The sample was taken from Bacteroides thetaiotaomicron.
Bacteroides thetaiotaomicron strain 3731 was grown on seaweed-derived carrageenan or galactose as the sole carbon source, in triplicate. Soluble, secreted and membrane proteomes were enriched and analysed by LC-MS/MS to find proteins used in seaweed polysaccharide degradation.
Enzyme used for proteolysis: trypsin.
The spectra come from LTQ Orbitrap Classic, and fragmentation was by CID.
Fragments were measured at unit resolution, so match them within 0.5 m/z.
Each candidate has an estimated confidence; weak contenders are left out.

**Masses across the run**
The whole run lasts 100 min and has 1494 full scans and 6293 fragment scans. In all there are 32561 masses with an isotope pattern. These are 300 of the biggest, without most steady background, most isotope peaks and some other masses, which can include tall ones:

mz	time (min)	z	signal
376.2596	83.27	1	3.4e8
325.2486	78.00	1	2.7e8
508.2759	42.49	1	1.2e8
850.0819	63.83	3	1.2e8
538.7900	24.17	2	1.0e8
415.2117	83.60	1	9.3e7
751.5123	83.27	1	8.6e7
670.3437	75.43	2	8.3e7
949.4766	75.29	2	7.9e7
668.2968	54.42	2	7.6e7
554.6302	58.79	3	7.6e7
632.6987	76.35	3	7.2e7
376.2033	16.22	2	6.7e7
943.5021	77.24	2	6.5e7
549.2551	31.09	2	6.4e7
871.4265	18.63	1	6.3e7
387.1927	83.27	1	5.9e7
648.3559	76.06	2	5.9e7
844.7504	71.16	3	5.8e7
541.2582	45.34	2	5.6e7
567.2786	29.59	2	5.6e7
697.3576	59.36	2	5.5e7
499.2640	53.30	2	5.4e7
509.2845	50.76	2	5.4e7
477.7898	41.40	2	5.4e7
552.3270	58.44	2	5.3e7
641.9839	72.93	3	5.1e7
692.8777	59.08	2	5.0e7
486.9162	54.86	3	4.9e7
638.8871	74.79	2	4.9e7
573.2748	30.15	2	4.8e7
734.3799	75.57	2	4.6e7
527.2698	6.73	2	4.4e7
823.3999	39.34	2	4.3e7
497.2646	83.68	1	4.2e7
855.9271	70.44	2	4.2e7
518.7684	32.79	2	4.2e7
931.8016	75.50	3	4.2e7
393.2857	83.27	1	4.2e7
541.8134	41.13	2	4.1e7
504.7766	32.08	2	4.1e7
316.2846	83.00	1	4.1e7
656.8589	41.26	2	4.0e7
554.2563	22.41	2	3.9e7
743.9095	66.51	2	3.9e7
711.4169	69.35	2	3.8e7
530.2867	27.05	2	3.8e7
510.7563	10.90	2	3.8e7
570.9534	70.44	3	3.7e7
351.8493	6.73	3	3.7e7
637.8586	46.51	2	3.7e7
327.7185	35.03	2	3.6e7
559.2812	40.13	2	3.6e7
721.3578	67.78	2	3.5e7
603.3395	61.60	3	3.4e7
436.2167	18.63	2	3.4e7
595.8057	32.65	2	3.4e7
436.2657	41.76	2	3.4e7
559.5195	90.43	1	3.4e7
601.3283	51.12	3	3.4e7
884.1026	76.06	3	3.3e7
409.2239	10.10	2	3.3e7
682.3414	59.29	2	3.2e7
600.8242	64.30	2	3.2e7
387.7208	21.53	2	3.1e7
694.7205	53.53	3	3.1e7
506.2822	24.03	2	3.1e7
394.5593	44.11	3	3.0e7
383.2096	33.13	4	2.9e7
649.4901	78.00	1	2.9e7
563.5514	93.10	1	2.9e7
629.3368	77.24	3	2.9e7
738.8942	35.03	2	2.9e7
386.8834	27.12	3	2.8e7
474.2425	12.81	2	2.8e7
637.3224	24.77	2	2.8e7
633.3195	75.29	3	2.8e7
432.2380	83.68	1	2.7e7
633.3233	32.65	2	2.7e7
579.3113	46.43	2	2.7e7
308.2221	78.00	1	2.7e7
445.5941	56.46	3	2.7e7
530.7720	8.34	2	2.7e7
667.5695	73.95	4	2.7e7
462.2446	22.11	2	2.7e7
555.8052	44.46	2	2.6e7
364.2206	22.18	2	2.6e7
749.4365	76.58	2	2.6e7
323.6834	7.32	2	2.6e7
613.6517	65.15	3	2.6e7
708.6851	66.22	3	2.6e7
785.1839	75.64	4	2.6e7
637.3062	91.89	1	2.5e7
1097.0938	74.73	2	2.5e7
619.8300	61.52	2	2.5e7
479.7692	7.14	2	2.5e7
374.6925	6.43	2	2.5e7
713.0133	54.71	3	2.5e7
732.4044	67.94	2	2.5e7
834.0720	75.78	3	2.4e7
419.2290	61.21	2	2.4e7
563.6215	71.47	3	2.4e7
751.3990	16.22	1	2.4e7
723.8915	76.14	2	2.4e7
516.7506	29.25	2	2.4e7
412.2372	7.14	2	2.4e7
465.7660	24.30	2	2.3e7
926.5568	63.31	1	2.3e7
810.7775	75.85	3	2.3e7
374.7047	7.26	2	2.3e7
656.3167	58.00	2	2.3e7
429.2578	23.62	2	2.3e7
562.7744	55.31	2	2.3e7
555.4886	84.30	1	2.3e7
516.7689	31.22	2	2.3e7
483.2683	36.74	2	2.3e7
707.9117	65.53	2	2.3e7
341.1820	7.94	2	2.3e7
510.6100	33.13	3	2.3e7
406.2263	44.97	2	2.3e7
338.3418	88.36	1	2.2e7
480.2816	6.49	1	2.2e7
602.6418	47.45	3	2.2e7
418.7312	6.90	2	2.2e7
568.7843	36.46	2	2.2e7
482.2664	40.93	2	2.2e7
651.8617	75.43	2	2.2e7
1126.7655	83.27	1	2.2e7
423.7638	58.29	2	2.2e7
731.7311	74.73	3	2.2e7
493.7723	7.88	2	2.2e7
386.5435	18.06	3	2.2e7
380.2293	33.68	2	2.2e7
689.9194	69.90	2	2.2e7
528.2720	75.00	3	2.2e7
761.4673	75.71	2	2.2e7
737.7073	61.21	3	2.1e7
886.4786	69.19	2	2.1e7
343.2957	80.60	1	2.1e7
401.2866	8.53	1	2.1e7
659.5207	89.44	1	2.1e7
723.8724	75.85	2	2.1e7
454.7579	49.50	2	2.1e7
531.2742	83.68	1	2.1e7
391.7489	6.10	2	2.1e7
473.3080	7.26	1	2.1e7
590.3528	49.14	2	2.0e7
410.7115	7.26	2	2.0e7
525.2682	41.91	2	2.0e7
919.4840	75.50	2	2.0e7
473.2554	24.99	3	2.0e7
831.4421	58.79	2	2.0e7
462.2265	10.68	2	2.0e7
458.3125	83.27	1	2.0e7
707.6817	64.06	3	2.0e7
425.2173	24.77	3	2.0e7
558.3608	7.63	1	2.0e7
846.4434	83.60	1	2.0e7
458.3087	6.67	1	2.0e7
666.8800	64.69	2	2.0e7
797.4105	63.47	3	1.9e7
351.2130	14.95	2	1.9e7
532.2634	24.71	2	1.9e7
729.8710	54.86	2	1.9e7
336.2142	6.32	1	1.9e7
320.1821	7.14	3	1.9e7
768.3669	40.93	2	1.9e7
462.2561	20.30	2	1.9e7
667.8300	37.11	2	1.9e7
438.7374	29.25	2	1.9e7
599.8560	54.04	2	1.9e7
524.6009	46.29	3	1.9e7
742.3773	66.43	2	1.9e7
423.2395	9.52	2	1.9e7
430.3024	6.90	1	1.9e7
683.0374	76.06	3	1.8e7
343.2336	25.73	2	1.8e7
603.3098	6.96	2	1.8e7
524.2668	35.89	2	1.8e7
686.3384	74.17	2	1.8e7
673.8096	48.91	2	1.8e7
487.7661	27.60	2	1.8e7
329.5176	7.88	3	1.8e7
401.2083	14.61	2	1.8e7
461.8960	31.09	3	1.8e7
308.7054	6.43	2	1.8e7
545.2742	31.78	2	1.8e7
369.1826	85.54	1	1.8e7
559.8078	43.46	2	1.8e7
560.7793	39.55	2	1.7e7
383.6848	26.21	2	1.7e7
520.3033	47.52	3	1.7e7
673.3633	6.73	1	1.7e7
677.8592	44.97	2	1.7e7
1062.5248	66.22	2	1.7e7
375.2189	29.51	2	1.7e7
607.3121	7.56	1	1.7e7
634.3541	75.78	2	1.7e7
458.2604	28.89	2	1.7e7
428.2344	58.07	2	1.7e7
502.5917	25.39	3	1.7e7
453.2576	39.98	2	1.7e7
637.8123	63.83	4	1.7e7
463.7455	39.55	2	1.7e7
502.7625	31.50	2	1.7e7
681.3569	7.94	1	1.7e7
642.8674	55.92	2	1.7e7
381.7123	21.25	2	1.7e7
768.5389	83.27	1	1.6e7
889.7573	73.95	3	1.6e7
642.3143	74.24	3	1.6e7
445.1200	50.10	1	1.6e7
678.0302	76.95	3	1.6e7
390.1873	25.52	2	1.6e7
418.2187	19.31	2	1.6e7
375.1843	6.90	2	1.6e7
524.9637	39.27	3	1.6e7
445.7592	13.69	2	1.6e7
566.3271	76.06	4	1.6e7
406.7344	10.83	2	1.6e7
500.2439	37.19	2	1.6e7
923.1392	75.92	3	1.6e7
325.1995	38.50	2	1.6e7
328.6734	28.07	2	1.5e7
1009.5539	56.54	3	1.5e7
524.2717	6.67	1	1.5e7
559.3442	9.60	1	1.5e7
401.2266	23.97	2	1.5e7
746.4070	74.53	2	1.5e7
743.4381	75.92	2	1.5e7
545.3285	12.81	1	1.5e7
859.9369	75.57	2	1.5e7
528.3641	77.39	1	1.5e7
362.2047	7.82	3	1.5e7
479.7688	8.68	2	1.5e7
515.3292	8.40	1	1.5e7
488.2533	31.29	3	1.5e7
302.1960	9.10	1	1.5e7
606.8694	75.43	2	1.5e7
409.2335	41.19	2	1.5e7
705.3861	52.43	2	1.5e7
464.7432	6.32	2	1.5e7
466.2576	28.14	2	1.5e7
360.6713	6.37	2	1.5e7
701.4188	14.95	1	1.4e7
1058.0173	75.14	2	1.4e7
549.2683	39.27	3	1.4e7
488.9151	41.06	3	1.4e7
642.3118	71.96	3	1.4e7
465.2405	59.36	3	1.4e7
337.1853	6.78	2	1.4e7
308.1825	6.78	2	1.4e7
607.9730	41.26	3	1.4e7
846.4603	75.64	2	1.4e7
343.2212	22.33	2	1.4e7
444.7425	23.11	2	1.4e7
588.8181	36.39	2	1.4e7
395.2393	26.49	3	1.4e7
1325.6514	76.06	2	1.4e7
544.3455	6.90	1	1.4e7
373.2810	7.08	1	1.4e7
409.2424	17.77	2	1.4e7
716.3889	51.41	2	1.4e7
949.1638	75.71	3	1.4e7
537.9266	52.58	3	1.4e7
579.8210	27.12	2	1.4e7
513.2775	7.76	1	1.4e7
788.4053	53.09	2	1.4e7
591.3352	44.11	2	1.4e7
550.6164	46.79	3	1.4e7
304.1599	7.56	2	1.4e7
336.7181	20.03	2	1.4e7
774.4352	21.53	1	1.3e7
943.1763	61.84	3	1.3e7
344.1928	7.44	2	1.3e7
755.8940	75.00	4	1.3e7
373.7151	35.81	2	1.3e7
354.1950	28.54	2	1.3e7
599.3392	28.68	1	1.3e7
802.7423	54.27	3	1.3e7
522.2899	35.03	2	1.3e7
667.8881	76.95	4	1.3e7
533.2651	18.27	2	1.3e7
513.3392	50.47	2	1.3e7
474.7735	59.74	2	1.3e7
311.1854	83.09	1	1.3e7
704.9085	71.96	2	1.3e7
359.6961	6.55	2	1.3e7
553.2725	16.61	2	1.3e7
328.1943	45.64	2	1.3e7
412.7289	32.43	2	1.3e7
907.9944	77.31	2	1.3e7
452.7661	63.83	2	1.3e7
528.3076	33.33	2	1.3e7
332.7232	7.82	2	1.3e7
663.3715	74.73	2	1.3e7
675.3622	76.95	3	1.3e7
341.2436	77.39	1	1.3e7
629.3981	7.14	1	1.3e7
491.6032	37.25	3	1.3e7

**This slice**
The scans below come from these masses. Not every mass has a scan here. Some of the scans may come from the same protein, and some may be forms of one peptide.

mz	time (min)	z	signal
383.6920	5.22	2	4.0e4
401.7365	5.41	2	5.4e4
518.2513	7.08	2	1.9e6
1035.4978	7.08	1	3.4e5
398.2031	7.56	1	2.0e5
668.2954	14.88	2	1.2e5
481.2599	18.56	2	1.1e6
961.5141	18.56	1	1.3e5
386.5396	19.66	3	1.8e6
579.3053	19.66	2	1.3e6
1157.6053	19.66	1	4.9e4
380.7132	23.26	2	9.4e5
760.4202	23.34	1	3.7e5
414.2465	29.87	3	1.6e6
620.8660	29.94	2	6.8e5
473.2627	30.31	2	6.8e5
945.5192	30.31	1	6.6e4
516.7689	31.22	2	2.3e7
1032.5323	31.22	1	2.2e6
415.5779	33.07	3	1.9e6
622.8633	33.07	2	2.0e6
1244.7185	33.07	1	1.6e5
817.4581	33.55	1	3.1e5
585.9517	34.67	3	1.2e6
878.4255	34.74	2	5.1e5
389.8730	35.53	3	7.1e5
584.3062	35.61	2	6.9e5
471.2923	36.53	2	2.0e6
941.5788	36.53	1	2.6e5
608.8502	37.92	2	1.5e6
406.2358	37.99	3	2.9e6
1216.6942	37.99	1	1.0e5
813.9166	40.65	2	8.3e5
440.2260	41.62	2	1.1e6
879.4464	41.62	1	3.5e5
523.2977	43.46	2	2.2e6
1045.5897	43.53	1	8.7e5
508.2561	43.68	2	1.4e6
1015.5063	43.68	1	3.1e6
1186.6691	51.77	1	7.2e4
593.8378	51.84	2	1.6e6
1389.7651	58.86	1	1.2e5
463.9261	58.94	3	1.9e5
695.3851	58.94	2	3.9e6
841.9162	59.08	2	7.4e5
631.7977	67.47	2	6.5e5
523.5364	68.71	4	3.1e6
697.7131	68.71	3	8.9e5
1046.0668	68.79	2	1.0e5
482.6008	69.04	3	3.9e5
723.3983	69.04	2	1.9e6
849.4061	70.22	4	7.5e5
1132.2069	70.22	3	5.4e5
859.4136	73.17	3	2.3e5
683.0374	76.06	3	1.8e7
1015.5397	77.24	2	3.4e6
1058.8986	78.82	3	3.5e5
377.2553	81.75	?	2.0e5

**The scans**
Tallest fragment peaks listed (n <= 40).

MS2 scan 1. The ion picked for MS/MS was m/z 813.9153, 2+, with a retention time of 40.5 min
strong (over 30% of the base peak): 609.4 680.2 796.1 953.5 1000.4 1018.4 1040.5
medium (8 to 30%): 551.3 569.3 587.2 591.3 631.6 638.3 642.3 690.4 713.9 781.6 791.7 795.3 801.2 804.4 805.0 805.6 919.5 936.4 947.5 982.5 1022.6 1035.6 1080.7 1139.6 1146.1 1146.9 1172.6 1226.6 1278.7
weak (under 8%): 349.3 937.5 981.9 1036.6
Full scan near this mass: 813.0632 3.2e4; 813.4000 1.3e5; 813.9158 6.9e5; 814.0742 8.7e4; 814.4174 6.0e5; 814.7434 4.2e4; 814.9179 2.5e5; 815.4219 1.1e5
Peak annotations: y10 1040.5; y5 609.4; b11-H2O 1000.4; b11 1018.4; y6 680.2; y9 953.5; precursor-H2O++ 805.0; b6 587.2; y12 1226.6; y9-NH3 936.4; b10 947.5; y5-H2O 591.3; b6-H2O 569.3; y14++ 713.9; y11 1139.6; y10-H2O 1022.6; a10 919.5; b13 1278.7; y3 349.3; y9-NH3 iso1 937.5
Possible sequences:
1) TVTVSVSN[Deamidated]GTAPYTTK - 95%

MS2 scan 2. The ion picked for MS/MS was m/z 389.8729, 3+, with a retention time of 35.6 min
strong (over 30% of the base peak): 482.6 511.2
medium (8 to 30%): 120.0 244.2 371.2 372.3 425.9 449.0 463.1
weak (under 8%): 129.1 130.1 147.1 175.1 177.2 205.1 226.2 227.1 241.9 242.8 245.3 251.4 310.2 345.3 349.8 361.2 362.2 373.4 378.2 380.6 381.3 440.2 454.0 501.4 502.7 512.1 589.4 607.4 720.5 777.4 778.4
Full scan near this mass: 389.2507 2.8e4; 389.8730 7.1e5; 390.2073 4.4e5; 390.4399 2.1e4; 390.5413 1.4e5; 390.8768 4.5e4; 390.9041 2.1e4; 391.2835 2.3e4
Peak annotations: y9++ or b9++ 511.2; y8++ 482.6; y2 244.2; y7++ 425.9; b8++ 463.1; b4-H2O 371.2; immonium F 120.0; y2-H2O 226.2; b2 205.1; y4++ 251.4; y1 147.1; y4 501.4; a2 177.2
Possible sequences:
1) FGIAYDKEPK - 99%

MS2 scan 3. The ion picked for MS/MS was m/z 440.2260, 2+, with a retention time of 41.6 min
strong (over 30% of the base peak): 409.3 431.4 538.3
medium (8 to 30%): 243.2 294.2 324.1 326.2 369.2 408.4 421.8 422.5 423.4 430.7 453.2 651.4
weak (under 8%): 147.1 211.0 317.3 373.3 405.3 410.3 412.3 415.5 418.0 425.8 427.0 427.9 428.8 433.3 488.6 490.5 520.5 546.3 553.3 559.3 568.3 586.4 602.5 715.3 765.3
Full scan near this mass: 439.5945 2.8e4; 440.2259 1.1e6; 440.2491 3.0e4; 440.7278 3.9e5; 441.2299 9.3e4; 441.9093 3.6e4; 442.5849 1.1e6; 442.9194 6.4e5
Peak annotations: precursor-H2O++ 431.4; y3 409.3; y4 538.3; y5++ 326.2; y5 651.4; y2 294.2; b5-H2O 568.3; b6-H2O 715.3; y3 iso1 410.3; b5 586.4; y1 147.1
Possible sequences:
1) EVLEDFK - 99%

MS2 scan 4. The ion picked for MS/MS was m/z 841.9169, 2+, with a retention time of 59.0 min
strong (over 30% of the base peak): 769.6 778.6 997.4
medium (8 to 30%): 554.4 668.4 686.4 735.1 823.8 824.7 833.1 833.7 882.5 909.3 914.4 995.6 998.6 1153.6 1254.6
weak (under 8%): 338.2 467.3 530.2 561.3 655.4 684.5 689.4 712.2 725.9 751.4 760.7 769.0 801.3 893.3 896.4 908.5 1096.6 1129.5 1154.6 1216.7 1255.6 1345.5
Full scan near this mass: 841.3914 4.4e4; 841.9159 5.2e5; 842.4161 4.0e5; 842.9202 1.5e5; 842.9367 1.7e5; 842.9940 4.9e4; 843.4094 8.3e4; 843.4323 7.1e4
Peak annotations: y6 769.6; y8 997.4; y10 1153.6; precursor-H2O++ 833.1; y11 1254.6; b7 686.4; b9 914.4; b7-H2O 668.4; y13++ 735.1; y8 iso1 998.6; y7 882.5; y4 554.4; y2 338.2; y9 1096.6; y3 467.3; b13 1345.5; y10 iso1 1154.6; y11 iso1 1255.6; y5 655.4; b9-H2O 896.4; b5 530.2; b12 1216.7; b11 1129.5; y6-H2O 751.4; y13-H2O++ 725.9; b8 801.3; y12++ 684.5
Possible sequences:
1) DVTLTGVDINTSEYR - 99%

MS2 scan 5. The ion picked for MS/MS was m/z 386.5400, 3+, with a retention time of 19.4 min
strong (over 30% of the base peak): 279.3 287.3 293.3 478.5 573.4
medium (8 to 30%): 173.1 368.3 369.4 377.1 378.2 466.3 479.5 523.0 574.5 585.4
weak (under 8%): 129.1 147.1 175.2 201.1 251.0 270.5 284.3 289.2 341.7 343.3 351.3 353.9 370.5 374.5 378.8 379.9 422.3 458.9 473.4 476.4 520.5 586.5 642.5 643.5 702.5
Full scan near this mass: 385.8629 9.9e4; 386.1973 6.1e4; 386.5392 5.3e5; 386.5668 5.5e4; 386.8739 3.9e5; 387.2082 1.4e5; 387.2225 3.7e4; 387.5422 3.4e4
Peak annotations: y5++ 287.3; y5 573.4; b5++ 293.3; b5 585.4; y9++ 523.0; y5 iso1 574.5; y1-H2O 129.1; y8++ 458.9; b5 iso1 586.5; y4 476.4; y1 147.1; b6++ 341.7
Possible sequences:
1) LKDEVPEAEK - 95%

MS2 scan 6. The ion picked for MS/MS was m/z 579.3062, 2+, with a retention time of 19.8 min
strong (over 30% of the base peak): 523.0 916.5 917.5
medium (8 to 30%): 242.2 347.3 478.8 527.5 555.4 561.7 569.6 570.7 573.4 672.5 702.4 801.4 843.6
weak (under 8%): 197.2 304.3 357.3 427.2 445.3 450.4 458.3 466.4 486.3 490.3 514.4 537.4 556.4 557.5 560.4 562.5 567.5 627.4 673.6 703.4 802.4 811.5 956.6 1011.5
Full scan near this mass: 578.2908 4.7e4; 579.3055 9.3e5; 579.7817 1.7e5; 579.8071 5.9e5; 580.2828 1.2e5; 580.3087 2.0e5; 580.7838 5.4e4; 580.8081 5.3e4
Peak annotations: y8 916.5; y8 iso1 917.5; y9++ 523.0; precursor-H2O++ 570.7; y6 672.5; y7 801.4; y5-H2O 555.4; b2 242.2; y3 347.3; y5 573.4; b9 1011.5; b3 357.3; a5 557.5; y5-H2O iso1 556.4; b7 811.5; y7 iso1 802.4; b4 486.3; y6 iso1 673.6; b5-H2O 567.5
Possible sequences:
1) LKDEVPEAEK - 99%

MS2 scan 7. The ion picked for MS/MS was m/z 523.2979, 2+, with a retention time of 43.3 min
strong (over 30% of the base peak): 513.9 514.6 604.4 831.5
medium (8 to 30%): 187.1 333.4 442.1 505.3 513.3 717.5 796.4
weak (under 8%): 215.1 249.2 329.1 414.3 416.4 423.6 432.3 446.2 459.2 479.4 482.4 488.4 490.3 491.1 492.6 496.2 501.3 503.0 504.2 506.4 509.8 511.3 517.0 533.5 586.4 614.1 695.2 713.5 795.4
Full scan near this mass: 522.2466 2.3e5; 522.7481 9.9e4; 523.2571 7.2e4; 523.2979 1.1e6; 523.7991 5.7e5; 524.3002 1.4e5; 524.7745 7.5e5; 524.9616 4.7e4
Peak annotations: precursor-H2O++ 513.9; y6 604.4; y8 831.5; b4 442.1; b5 513.3; y3 333.4; a2 187.1; y7 717.5; y5 533.5; y4 432.3; b2 215.1; b3 329.1; y8++ 416.4; b5-NH3 496.2; b7 713.5
Possible sequences:
1) DVNIATVSVK - 99%

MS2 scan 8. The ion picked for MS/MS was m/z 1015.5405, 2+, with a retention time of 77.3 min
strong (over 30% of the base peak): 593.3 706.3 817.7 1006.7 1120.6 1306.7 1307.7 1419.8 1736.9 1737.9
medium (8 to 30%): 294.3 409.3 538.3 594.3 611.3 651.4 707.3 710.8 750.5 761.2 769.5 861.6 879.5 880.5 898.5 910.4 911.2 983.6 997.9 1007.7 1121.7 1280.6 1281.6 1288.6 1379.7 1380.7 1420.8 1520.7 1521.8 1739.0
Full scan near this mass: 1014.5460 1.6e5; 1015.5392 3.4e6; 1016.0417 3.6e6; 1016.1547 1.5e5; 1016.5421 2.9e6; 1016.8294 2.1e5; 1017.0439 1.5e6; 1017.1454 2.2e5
Compared with scan 3, the neutral mass is about 1150.63 Da heavier. The peaks in common include that scan's y2, y3, y4 and y5. Shifted by that mass: scan 3's b5 to 1736.9 (b16 here).
Peak annotations: y11 1306.7; b16 1736.9; y11 iso1 1307.7; b16 iso1 1737.9; y14++ 817.7; b6-H2O 593.3; b7-H2O 706.3; precursor-H2O++ 1006.7; y12 1419.8; y9 1120.6; y7 879.5; y13++ 761.2; b13 1379.7; y5 651.4; y6 750.5; y12 iso1 1420.8; y13 1520.7; b6 611.3; y2 294.3; y9 iso1 1121.7; b12 1280.6; b9 910.4; y13 iso1 1521.8; y7 iso1 880.5; b13 iso1 1380.7; y3 409.3; y4 538.3; b9 iso1 911.2; b12 iso1 1281.6; y11-H2O 1288.6
Possible sequences:
1) [Gln->pyro-Glu]-QVGELTIGELKEVLEDFK - 99%

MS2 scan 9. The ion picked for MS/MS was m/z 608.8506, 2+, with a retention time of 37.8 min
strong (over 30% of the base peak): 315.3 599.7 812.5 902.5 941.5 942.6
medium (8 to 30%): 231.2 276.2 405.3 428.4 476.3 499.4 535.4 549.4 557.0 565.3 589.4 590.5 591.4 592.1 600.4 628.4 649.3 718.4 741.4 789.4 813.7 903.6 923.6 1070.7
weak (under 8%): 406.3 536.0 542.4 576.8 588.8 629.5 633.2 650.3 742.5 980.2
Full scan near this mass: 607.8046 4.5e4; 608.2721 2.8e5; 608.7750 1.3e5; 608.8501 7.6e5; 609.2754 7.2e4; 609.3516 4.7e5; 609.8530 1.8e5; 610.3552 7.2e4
Peak annotations: y9 941.5; b8 902.5; y8 812.5; y3 315.3; precursor-H2O++ 599.7; y9 iso1 942.6; y6 628.4; y7 741.4; b3 405.3; b2 276.2; b5 589.4; b8 iso1 903.6; y10++ 535.4; b7 789.4; y4 428.4; b4 476.3; y5 499.4; y8 iso1 813.7; b10 1070.7; b6 718.4; y9-H2O 923.6; y6 iso1 629.5; y7 iso1 742.5; b3 iso1 406.3
Possible sequences:
1) FKEAIEALPAK - 99%

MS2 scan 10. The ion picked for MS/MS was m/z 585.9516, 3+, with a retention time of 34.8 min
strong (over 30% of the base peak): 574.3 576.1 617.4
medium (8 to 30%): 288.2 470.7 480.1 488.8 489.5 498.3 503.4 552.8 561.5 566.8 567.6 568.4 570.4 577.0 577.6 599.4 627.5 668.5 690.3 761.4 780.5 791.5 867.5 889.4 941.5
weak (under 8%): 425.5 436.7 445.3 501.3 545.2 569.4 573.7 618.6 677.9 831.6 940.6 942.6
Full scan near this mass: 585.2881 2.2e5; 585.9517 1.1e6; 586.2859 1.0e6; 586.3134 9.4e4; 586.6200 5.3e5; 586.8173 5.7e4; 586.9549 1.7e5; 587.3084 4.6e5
Peak annotations: y5 617.4; y6 780.5; b10-H2O++ 561.5; b10++ 570.4; y7 867.5; b7 761.4; b9++ 488.8; b14++ 791.5; y2 288.2; y5-H2O 599.4; b11++ 627.5; y8++ 498.3; y4 503.4; b8 889.4; b6 690.3; b8++ 445.3; y5 iso1 618.6; b12++ 677.9
Possible sequences:
1) KNFNDAAQSYNTNIR - 99%

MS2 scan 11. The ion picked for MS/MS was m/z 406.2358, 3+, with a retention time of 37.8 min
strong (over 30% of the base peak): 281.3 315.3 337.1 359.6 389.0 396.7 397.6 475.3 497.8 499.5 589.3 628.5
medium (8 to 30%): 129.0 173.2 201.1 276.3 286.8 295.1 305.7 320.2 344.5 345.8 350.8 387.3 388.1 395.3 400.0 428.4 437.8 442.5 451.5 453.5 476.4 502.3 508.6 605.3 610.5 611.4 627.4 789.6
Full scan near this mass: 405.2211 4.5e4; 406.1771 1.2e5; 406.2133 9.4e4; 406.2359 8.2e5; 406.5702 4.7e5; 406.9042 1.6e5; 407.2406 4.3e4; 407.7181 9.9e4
Same neutral mass as scan 9, in a different charge state and at about the same time. Shared peaks include scan 9's b2, b5, b7, y3, y4, y5 and y6.
Peak annotations: y3 315.3; y5 499.5; b6++ 359.6; y6 628.5; b5 589.3; b5++ 295.1; y4 428.4; b7++ 395.3; b2 276.3; b3-H2O 387.3; b7 789.6; b6-H2O++ 350.8
Possible sequences:
1) FKEAIEALPAK - 99%

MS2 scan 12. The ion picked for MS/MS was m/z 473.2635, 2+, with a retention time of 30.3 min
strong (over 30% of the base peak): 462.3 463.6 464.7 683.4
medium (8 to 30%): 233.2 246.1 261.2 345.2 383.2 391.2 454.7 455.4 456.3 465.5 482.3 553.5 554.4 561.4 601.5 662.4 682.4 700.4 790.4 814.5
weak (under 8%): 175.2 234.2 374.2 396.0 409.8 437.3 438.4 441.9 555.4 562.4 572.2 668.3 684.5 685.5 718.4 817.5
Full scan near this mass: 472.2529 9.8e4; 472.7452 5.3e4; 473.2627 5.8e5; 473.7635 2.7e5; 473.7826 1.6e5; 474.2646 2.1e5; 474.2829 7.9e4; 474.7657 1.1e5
Peak annotations: y6-NH3 683.4; y6 700.4; y2 261.2; y5 601.5; y6-H2O 682.4; b2 246.1; y7 814.5; b3 345.2; y6-NH3 iso1 684.5; y3 374.2; b5 572.2; b6-NH3 668.3
Possible sequences:
1) MNVQVINK - 99%

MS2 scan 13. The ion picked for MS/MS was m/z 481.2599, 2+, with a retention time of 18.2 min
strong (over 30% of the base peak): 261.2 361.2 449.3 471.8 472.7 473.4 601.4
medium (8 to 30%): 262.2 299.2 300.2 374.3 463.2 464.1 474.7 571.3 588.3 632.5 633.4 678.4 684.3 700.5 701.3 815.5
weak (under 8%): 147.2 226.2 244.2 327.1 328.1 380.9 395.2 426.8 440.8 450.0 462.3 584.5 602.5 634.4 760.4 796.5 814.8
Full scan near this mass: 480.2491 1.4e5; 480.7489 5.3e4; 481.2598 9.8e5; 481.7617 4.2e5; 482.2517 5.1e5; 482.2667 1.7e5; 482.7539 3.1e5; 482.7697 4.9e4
Relative to scan 12, the neutral mass is about 15.99 Da heavier. Recurring here: that scan's y2, y3, y5 and y6. Shifted by that mass: scan 12's b3 to 361.2, b5 to 588.3.
Peak annotations: precursor-H2O++ 472.7; y5 601.4; b3 361.2; y4 473.4; y2 261.2; y3 374.3; y6 700.5; b6-NH3 684.3; b5 588.3; b5-NH3 571.3; b7 815.5; y7-H2O 796.5; y5-NH3 584.5; y5 iso1 602.5; y1 147.2
Possible sequences:
1) M[Oxidation]NVQVINK - 99%

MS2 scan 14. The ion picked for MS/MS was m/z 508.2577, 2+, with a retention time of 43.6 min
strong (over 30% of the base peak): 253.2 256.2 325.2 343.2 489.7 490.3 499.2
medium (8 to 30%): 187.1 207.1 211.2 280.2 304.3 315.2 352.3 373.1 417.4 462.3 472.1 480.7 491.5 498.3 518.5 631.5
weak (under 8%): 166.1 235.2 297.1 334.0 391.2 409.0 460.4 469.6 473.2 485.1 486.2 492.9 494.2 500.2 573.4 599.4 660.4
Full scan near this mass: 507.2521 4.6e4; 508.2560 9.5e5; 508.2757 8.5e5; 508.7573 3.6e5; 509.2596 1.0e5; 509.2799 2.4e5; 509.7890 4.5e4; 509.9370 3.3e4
Peak annotations: precursor-H2O++ 499.2; b3 256.2; b5 498.3; y3 417.4; y5 631.5; y4 518.5; y2 304.3; b6 599.4
Possible sequences:
1) [Gln->pyro-Glu]-QSGELTLER - 98%

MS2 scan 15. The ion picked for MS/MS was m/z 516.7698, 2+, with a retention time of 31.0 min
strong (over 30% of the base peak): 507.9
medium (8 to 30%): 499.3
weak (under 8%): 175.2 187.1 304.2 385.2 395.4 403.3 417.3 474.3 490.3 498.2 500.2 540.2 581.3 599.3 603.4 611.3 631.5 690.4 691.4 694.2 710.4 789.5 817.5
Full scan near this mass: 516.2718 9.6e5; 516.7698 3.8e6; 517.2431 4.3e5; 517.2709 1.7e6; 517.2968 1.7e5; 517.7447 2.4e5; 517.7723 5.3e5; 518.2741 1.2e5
Relative to scan 14, the neutral mass is about 17.02 Da heavier. The peaks in common include scan 14's y2, y3 and y5.
Peak annotations: precursor-H2O++ 507.9; y5 631.5; y2 304.2; y3 417.3; b5-NH3 498.2; b4-NH3 385.2; b6-NH3 599.3; y7 817.5; y1 175.2
Possible sequences:
1) QSGELTLER - 99%

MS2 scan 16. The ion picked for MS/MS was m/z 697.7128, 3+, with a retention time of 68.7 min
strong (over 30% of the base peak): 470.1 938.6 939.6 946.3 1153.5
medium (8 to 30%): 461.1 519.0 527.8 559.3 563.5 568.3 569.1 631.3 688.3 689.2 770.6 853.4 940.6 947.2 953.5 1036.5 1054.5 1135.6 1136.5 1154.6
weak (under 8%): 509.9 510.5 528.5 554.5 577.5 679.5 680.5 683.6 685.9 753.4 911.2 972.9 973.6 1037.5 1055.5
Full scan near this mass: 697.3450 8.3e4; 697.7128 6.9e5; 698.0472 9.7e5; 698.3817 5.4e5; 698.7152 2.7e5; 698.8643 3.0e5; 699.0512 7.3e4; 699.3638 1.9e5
Peak annotations: y8 938.6; y8++ 470.1; y17++ 946.3; y8 iso1 939.6; b11 1153.5; y17+++ 631.3; b11 iso1 1154.6; b11-H2O 1135.6; b10-H2O 1036.5; b10 1054.5; b10++ 527.8; b11-H2O++ 568.3; y15+++ or b11-NH3++ 569.1; y15++ 853.4; y6 770.6; b9 953.5; b11-H2O iso1 1136.5; b18++ 972.9; b11++ 577.5; b10 iso1 1055.5; y6-NH3 753.4
Possible sequences:
1) TVADSHNIDTVPAFLLLHK - 99%

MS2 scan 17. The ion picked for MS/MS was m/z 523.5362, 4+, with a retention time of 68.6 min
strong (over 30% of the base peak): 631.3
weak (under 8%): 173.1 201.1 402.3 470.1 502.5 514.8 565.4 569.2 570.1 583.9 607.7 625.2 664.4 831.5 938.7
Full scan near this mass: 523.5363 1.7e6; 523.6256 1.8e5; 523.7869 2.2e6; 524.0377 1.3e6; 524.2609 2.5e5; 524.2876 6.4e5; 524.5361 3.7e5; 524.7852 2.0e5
Peak annotations: y17+++ 631.3; y15+++ 569.2; a2 173.1; b2 201.1; y16+++ 607.7
Possible sequences:
1) TVADSHNIDTVPAFLLLHK - 90%

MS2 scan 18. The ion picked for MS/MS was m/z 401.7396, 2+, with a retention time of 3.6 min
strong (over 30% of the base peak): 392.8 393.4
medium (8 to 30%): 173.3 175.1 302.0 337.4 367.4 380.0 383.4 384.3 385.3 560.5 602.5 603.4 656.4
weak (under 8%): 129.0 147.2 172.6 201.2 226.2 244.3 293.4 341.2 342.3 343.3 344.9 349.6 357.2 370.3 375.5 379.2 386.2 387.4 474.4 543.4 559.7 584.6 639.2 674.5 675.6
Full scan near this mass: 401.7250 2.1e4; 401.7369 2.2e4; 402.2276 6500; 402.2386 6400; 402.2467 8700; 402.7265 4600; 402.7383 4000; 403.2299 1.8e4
Peak annotations: precursor-H2O++ 392.8; y5 602.5; b6 656.4; y5++ 302.0; y5 iso1 603.4; a2 173.3; b2 201.2; y1 147.2; y2-H2O 226.2; y4 474.4; y2 244.3
Possible sequences:
1) TVKETPK - 85%

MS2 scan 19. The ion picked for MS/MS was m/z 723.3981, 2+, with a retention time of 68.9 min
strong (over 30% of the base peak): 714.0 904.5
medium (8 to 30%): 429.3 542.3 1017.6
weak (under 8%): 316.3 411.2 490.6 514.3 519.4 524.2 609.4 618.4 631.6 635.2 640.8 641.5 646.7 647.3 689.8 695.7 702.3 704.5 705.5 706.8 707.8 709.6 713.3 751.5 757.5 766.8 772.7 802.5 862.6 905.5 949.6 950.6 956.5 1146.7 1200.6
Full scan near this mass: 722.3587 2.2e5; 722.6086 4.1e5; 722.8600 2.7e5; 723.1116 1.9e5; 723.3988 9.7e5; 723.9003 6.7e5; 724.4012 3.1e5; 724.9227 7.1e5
Peak annotations: y8 904.5; precursor-H2O++ 714.0; b5 542.3; b4 429.3; y9 1017.6; a5 514.3; b5-H2O 524.2; b4-H2O 411.2; b9 956.5; y10 1146.7; y8 iso1 905.5
Possible sequences:
1) IGEEIPFAVETLK - 90%

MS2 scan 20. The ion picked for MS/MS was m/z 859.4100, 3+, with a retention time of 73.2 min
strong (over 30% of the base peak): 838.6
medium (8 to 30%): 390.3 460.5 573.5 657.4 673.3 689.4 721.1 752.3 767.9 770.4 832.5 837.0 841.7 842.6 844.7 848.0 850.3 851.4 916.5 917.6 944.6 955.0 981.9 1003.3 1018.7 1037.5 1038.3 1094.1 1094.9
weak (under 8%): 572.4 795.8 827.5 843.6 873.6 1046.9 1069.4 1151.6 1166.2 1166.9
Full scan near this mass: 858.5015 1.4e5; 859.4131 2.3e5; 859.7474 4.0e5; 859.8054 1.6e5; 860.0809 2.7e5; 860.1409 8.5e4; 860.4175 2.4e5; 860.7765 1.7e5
Peak annotations: none
Possible sequences: unassigned

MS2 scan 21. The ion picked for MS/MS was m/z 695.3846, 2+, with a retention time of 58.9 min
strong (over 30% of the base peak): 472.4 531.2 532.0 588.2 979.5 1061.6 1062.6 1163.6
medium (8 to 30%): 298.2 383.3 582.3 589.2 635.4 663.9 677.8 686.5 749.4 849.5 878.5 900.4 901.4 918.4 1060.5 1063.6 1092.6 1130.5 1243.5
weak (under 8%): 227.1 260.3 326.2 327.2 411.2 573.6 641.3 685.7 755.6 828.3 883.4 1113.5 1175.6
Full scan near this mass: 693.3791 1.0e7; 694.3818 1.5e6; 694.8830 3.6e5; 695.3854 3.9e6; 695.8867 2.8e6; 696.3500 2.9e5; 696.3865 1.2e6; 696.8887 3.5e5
Peak annotations: y8 979.5; y4 472.4; y10 1163.6; b8 918.4; b8-NH3 901.4; y7 878.5; y9 1092.6; y10++ 582.3; y6 749.4; precursor-H2O++ 686.5; y5 635.4; b11 1243.5; b8-H2O 900.4; b10 1130.5; b3 298.2; a4 383.3; y2 260.3; b4 411.2; b2 227.1; b6 641.3; b10-NH3 1113.5; y10-H2O++ 573.6; b7 755.6
Possible sequences:
1) LLAITENYPDLK - 99%

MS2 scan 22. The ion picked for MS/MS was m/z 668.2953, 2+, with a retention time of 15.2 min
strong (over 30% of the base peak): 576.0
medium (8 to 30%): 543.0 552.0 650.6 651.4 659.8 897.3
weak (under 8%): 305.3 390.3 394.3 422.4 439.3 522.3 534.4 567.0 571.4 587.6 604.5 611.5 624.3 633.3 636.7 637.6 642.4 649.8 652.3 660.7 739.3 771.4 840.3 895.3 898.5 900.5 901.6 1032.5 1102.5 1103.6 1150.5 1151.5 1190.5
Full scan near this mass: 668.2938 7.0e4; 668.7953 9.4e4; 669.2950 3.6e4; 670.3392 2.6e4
Peak annotations: y12++ 576.0; y9 897.3; y12 1150.5; y9 iso1 898.5; y12 iso1 1151.5
Possible sequences:
1) NAPGVGTSADM[Oxidation]DGK - 90%

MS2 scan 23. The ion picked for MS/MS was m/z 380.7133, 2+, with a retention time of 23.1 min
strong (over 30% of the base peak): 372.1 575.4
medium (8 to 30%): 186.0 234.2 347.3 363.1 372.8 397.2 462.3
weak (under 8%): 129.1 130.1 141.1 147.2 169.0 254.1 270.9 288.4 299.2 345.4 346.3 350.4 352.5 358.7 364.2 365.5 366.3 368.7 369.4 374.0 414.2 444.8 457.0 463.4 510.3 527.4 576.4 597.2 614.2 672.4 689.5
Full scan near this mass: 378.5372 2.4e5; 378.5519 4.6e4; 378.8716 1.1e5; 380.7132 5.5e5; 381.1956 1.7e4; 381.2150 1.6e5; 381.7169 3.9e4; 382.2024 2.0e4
Peak annotations: precursor-H2O++ 372.1; y5 575.4; y4 462.3; b2 186.0; y3 347.3; y2 234.2; b4-NH3 397.2; b2-NH3 169.0; b3 299.2; y5 iso1 576.4; y6 689.5; y1 147.2; b5-NH3 510.3; b6-NH3 597.2; y6++ 345.4; b6 614.2; b4 414.2; y6-NH3 672.4; y1-H2O 129.1; y4 iso1 463.4
Possible sequences:
1) ANLDLSK - 99%

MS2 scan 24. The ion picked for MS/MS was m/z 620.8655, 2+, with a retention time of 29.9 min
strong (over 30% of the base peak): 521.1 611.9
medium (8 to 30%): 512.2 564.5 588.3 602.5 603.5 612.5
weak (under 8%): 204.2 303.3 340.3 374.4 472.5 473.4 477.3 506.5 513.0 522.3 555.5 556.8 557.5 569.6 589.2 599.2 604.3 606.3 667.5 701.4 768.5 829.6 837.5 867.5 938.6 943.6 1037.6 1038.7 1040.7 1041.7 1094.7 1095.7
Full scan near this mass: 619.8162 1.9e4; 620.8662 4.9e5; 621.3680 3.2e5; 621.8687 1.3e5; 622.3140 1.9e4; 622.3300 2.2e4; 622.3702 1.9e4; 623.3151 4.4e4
Peak annotations: y10++ 521.1; precursor-H2O++ 611.9; y11++ 564.5; a5 or y10-H2O++ 512.2; y6 602.5; y10 1040.7; y7 701.4; b10 1037.6; y11-H2O++ 555.5; y8 829.6; y5 473.4; y2 204.2; y4 374.4; b8 867.5; y10 iso1 1041.7; b10 iso1 1038.7; b9 938.6; b7 768.5; y3 303.3
Possible sequences:
1) ISPNKVEVAVGK - 99%

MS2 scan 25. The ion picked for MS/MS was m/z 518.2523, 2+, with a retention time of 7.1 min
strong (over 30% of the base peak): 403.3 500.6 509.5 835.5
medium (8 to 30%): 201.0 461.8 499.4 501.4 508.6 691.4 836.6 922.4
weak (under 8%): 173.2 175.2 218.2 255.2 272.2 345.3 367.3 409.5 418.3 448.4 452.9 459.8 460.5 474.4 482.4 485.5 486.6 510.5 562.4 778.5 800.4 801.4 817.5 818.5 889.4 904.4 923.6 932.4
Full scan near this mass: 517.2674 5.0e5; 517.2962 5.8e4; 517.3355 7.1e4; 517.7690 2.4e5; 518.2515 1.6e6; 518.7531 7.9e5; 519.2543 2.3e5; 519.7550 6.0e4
Peak annotations: precursor-H2O++ 509.5; y8 835.5; y9 922.4; y8 iso1 836.6; y6 691.4; b2 201.0; y9++ 461.8; y5 562.4; y7 778.5; y8++ 418.3; y2 218.2; a2 173.2; b8-H2O 800.4; y9 iso1 923.6; y9-H2O 904.4; y8-H2O 817.5; y4 448.4; b5 474.4; b4 345.3; b9 889.4
Possible sequences:
1) LSGSENTEAK - 99%

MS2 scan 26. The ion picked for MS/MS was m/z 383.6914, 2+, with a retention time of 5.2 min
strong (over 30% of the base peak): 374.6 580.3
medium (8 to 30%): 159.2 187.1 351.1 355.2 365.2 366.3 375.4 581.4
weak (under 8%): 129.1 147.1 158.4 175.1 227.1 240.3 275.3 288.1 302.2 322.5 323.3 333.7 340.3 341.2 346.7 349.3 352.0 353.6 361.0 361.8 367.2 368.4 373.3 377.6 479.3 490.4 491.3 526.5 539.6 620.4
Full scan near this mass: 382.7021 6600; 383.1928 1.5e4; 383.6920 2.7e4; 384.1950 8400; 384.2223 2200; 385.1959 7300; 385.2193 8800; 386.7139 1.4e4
Peak annotations: precursor-H2O++ 374.6; b2 159.2; y1 147.1; y1-H2O 129.1; y2 275.3; b4 361.0
Possible sequences:
1) ASDSMKK - 30%
2) EGSAFQK - 5%
Different peptides fit this precursor.

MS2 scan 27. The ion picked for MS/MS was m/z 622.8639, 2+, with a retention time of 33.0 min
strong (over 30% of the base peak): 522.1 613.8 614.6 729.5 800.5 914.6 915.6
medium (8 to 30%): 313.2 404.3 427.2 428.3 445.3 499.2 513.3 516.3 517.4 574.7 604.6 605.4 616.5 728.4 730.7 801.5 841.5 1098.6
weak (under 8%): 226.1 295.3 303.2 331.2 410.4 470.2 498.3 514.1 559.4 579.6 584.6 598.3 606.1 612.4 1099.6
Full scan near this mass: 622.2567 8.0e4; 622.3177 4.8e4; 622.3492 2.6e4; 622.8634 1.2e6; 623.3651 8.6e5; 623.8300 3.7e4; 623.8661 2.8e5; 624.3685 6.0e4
Peak annotations: y10++ 522.1; y9 914.6; precursor-H2O++ 613.8; y7 729.5; y8 800.5; y9 iso1 915.6; y6 616.5; y5 517.4; b4 445.3; y4 404.3; b5 516.3; y8 iso1 801.5; y7 iso1 730.7; b3-H2O 313.2; b5-NH3 499.2; b11 1098.6; b7 728.4; b4-H2O 427.2; b8 841.5; b6-NH3 612.4; y11++ 579.6; b3 331.2; b11 iso1 1099.6; b5-H2O 498.3; y6-H2O 598.3
Possible sequences:
1) SDKNAIVITGVK - 99%

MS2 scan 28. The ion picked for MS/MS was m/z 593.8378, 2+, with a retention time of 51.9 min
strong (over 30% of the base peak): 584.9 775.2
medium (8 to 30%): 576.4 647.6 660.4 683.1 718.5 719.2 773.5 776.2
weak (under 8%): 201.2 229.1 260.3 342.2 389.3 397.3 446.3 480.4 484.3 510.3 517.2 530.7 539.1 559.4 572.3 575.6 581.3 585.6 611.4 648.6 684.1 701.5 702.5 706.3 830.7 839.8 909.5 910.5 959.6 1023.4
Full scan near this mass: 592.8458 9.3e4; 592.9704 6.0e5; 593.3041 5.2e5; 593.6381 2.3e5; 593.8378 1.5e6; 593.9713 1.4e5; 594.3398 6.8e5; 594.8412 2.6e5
Peak annotations: precursor-H2O++ 584.9; y7 773.5; y6 660.4; y9 959.6; y4 446.3; y5 559.4; y2 260.3; b4-NH3 397.3; b5-NH3 510.3; y3 389.3
Possible sequences:
1) QVGELTIGELK - 99%

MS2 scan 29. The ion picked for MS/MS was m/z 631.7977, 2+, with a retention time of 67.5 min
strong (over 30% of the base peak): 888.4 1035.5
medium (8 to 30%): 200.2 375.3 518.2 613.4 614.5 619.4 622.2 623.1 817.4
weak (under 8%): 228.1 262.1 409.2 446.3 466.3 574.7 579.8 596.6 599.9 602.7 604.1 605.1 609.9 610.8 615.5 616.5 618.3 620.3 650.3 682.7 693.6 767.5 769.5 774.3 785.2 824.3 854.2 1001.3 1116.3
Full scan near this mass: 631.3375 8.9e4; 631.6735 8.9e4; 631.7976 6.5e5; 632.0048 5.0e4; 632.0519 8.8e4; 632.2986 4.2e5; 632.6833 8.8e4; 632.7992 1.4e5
Peak annotations: y9 1035.5; y8 888.4; y7 817.4; b3 375.3; y5 613.4; y9++ 518.2; a2 200.2; b2 228.1; b4 446.3; y4 466.3; y10++ 574.7; y3 409.2; b6 650.3; a7 769.5; y2 262.1
Possible sequences:
1) NIFAGM[Oxidation]FGFDK - 99%

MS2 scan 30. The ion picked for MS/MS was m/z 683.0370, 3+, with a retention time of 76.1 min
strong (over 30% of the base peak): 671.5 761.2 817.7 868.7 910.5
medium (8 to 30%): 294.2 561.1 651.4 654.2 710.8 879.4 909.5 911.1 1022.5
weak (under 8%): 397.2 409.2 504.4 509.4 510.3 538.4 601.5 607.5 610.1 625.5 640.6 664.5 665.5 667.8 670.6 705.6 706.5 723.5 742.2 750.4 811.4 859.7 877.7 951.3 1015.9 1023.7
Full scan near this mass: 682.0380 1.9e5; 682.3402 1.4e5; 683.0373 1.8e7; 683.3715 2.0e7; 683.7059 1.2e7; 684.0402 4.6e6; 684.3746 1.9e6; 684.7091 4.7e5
Relative to scan 8, the neutral mass is about 17.02 Da heavier. Recurring here: that scan's y2, y3, y4, y5, y6, y7, y13++ and y14++.
Peak annotations: b16-H2O++ 868.7; y14++ 817.7; y13++ 761.2; y16++ 910.5; y2 294.2; y11++ 654.2; y9++ 561.1; b9-H2O 909.5; y7 879.4; y12++ 710.8; b10-H2O 1022.5; y5 651.4; b4-NH3 397.2; y6 750.4; b7-H2O 723.5; b16++ 877.7; y4 538.4; y10++ 625.5; b10-H2O iso1 1023.7; y3 409.2; y8++ 504.4; b5-H2O 509.4
Possible sequences:
1) QVGELTIGELKEVLEDFK - 99%

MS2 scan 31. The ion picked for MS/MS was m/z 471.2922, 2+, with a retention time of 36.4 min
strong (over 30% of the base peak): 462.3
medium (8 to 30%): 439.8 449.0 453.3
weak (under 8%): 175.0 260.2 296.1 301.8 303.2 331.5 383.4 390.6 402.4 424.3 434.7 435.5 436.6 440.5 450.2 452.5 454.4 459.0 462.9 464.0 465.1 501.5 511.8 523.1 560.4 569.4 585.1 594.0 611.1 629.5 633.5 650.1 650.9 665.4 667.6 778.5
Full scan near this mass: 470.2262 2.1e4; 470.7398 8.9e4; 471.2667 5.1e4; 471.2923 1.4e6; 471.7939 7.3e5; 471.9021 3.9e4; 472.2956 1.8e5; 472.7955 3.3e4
Peak annotations: precursor-H2O++ 462.3; y4 402.4; y5 501.5; y3 331.5; b4-NH3 424.3; b7-NH3 665.4; y6 629.5; b8-NH3 778.5; y2 260.2
Possible sequences:
1) QALQVAALK - 99%

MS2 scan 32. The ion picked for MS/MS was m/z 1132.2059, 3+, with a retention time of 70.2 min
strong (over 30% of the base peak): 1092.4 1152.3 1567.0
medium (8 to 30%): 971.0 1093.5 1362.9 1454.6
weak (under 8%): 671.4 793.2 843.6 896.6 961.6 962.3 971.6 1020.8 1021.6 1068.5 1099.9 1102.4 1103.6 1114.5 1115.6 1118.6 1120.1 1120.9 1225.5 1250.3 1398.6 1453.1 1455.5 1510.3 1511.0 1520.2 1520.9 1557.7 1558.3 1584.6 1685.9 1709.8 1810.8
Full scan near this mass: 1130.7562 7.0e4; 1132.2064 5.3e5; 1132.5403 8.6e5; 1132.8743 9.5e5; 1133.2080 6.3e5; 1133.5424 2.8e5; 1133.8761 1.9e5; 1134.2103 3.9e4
Peak annotations: b33++ 1567.0; y22++ 1152.3; b13 1092.4; y18++ 971.0; y27++ 1362.9; b13 iso1 1093.5; b17 1454.6; y24++ 1250.3; y30++ 1520.2; b20 1709.8; b17 iso1 1455.5; b21 1810.8; b33-H2O++ 1557.7; y14 1584.6; b8 671.4; y11 1225.5
Possible sequences:
1) VGAGAPM[Oxidation]APGAPVPPPAPSATPDFTM[Oxidation]GDAKDDLPF - 90%

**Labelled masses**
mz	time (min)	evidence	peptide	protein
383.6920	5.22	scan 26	ASDSMKK (only a guess)	-
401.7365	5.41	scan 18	TVKETPK	Pilus assembly protein N-terminal domain-containing protein (A0A0P0F8L0)
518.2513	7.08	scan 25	LSGSENTEAK	Uncharacterized protein (A0A1H7VZA7)
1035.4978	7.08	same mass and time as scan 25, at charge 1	LSGSENTEAK	Uncharacterized protein (A0A1H7VZA7)
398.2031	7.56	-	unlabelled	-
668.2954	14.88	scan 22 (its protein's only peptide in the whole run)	NAPGVGTSADM[Oxidation]DGK	TonB-dependent receptor (A0AA46UE87) (rests on one peptide)
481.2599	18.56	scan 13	M[Oxidation]NVQVINK	dut
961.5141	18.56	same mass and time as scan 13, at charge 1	M[Oxidation]NVQVINK	dut
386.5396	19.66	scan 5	LKDEVPEAEK	Dabb family protein (A0A0P0FRP1)
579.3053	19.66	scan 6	LKDEVPEAEK	Dabb family protein (A0A0P0FRP1)
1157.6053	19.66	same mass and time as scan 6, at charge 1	LKDEVPEAEK	Dabb family protein (A0A0P0FRP1)
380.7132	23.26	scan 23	ANLDLSK	pckA
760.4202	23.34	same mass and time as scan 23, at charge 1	ANLDLSK	pckA
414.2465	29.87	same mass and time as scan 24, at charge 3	ISPNKVEVAVGK	Pilus assembly protein N-terminal domain-containing protein (A0A0P0F8L0)
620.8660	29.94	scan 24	ISPNKVEVAVGK	Pilus assembly protein N-terminal domain-containing protein (A0A0P0F8L0)
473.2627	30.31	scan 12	MNVQVINK	dut
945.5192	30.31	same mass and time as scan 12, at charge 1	MNVQVINK	dut
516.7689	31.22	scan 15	QSGELTLER	Thioredoxin (A0AB38UCP7)
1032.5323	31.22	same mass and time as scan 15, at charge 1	QSGELTLER	Thioredoxin (A0AB38UCP7)
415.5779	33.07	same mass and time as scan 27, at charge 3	SDKNAIVITGVK	Pilus assembly protein N-terminal domain-containing protein (A0A0P0F8L0)
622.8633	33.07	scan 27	SDKNAIVITGVK	Pilus assembly protein N-terminal domain-containing protein (A0A0P0F8L0)
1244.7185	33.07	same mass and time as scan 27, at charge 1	SDKNAIVITGVK	Pilus assembly protein N-terminal domain-containing protein (A0A0P0F8L0)
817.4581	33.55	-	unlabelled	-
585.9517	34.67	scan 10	KNFNDAAQSYNTNIR	LemA family protein (A0A0P0FT99)
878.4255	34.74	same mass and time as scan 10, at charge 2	KNFNDAAQSYNTNIR	LemA family protein (A0A0P0FT99)
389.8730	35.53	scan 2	FGIAYDKEPK	Uncharacterized protein (A0A1H7VZA7)
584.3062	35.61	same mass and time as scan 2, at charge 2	FGIAYDKEPK	Uncharacterized protein (A0A1H7VZA7)
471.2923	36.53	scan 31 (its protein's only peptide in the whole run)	QALQVAALK	pyrI (rests on one peptide)
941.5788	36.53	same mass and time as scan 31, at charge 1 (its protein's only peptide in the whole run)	QALQVAALK	pyrI (rests on one peptide)
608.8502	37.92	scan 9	FKEAIEALPAK	Dabb family protein (A0A0P0FRP1)
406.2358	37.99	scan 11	FKEAIEALPAK	Dabb family protein (A0A0P0FRP1)
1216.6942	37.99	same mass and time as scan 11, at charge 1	FKEAIEALPAK	Dabb family protein (A0A0P0FRP1)
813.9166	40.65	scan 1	TVTVSVSN[Deamidated]GTAPYTTK	Pilus assembly protein N-terminal domain-containing protein (A0A0P0F8L0)
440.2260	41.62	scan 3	EVLEDFK	Thioredoxin family protein (A0A943HN19)
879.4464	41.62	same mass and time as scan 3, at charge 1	EVLEDFK	Thioredoxin family protein (A0A943HN19)
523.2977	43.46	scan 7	DVNIATVSVK	Pilus assembly protein N-terminal domain-containing protein (A0A0P0F8L0)
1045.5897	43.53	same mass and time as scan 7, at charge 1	DVNIATVSVK	Pilus assembly protein N-terminal domain-containing protein (A0A0P0F8L0)
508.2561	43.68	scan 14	[Gln->pyro-Glu]-QSGELTLER	Thioredoxin (A0AB38UCP7)
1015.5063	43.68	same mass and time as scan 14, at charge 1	[Gln->pyro-Glu]-QSGELTLER	Thioredoxin (A0AB38UCP7)
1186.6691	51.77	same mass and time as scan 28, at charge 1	QVGELTIGELK	Thioredoxin family protein (A0A943HN19)
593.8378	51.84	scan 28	QVGELTIGELK	Thioredoxin family protein (A0A943HN19)
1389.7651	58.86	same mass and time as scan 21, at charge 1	LLAITENYPDLK	LemA family protein (A0A0P0FT99)
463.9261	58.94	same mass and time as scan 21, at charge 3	LLAITENYPDLK	LemA family protein (A0A0P0FT99)
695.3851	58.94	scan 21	LLAITENYPDLK	LemA family protein (A0A0P0FT99)
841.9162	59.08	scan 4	DVTLTGVDINTSEYR	Uncharacterized protein (A0A1H7VZA7)
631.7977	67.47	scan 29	NIFAGM[Oxidation]FGFDK	LemA family protein (A0A0P0FT99)
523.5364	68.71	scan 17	TVADSHNIDTVPAFLLLHK	Thioredoxin family protein (A0A943HN19)
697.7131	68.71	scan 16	TVADSHNIDTVPAFLLLHK	Thioredoxin family protein (A0A943HN19)
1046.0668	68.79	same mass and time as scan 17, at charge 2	TVADSHNIDTVPAFLLLHK	Thioredoxin family protein (A0A943HN19)
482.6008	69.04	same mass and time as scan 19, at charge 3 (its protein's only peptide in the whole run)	IGEEIPFAVETLK	Hydrolase (A0A0P0FED6) (rests on one peptide)
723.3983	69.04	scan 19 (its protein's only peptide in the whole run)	IGEEIPFAVETLK	Hydrolase (A0A0P0FED6) (rests on one peptide)
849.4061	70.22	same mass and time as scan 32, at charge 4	VGAGAPM[Oxidation]APGAPVPPPAPSATPDFTM[Oxidation]GDAKDDLPF	DUF3127 domain-containing protein (A0A0P0EZ05)
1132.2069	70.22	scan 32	VGAGAPM[Oxidation]APGAPVPPPAPSATPDFTM[Oxidation]GDAKDDLPF	DUF3127 domain-containing protein (A0A0P0EZ05)
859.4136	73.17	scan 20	unlabelled	-
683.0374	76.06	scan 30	QVGELTIGELKEVLEDFK	Thioredoxin family protein (A0A943HN19)
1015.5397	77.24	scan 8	[Gln->pyro-Glu]-QVGELTIGELKEVLEDFK	Thioredoxin family protein (A0A943HN19)
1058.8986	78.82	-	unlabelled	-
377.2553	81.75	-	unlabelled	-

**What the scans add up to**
- Scans 1, 7, 18, 24 and 27: 5 peptides of Pilus assembly protein N-terminal domain-containing protein (DW011_25640, A0A0P0F8L0). These scans cover residues 36-63, 74-85, 109-115 and 152-161 of its 194 residues.
- Scans 2, 4 and 25: 3 peptides of Uncharacterized protein (DW011_11950, A0A1H7VZA7). These scans cover residues 158-167, 364-373 and 421-435 of its 504 residues.
- Scans 3, 8, 16, 17, 28 and 30: 4 peptides of Thioredoxin family protein (KHY35_02065, A0A943HN19). These scans cover residues 56-74 and 81-98 of its 98 residues.
- Scans 5, 6, 9 and 11: 2 peptides of Dabb family protein (BatF92_14550, A0A0P0FRP1). These scans cover residues 10-19 and 26-36 of its 99 residues.
- Scans 10, 21 and 29: 3 peptides of LemA family protein (DW780_17645, A0A0P0FT99). These scans cover residues 111-122, 146-160 and 165-175 of its 193 residues.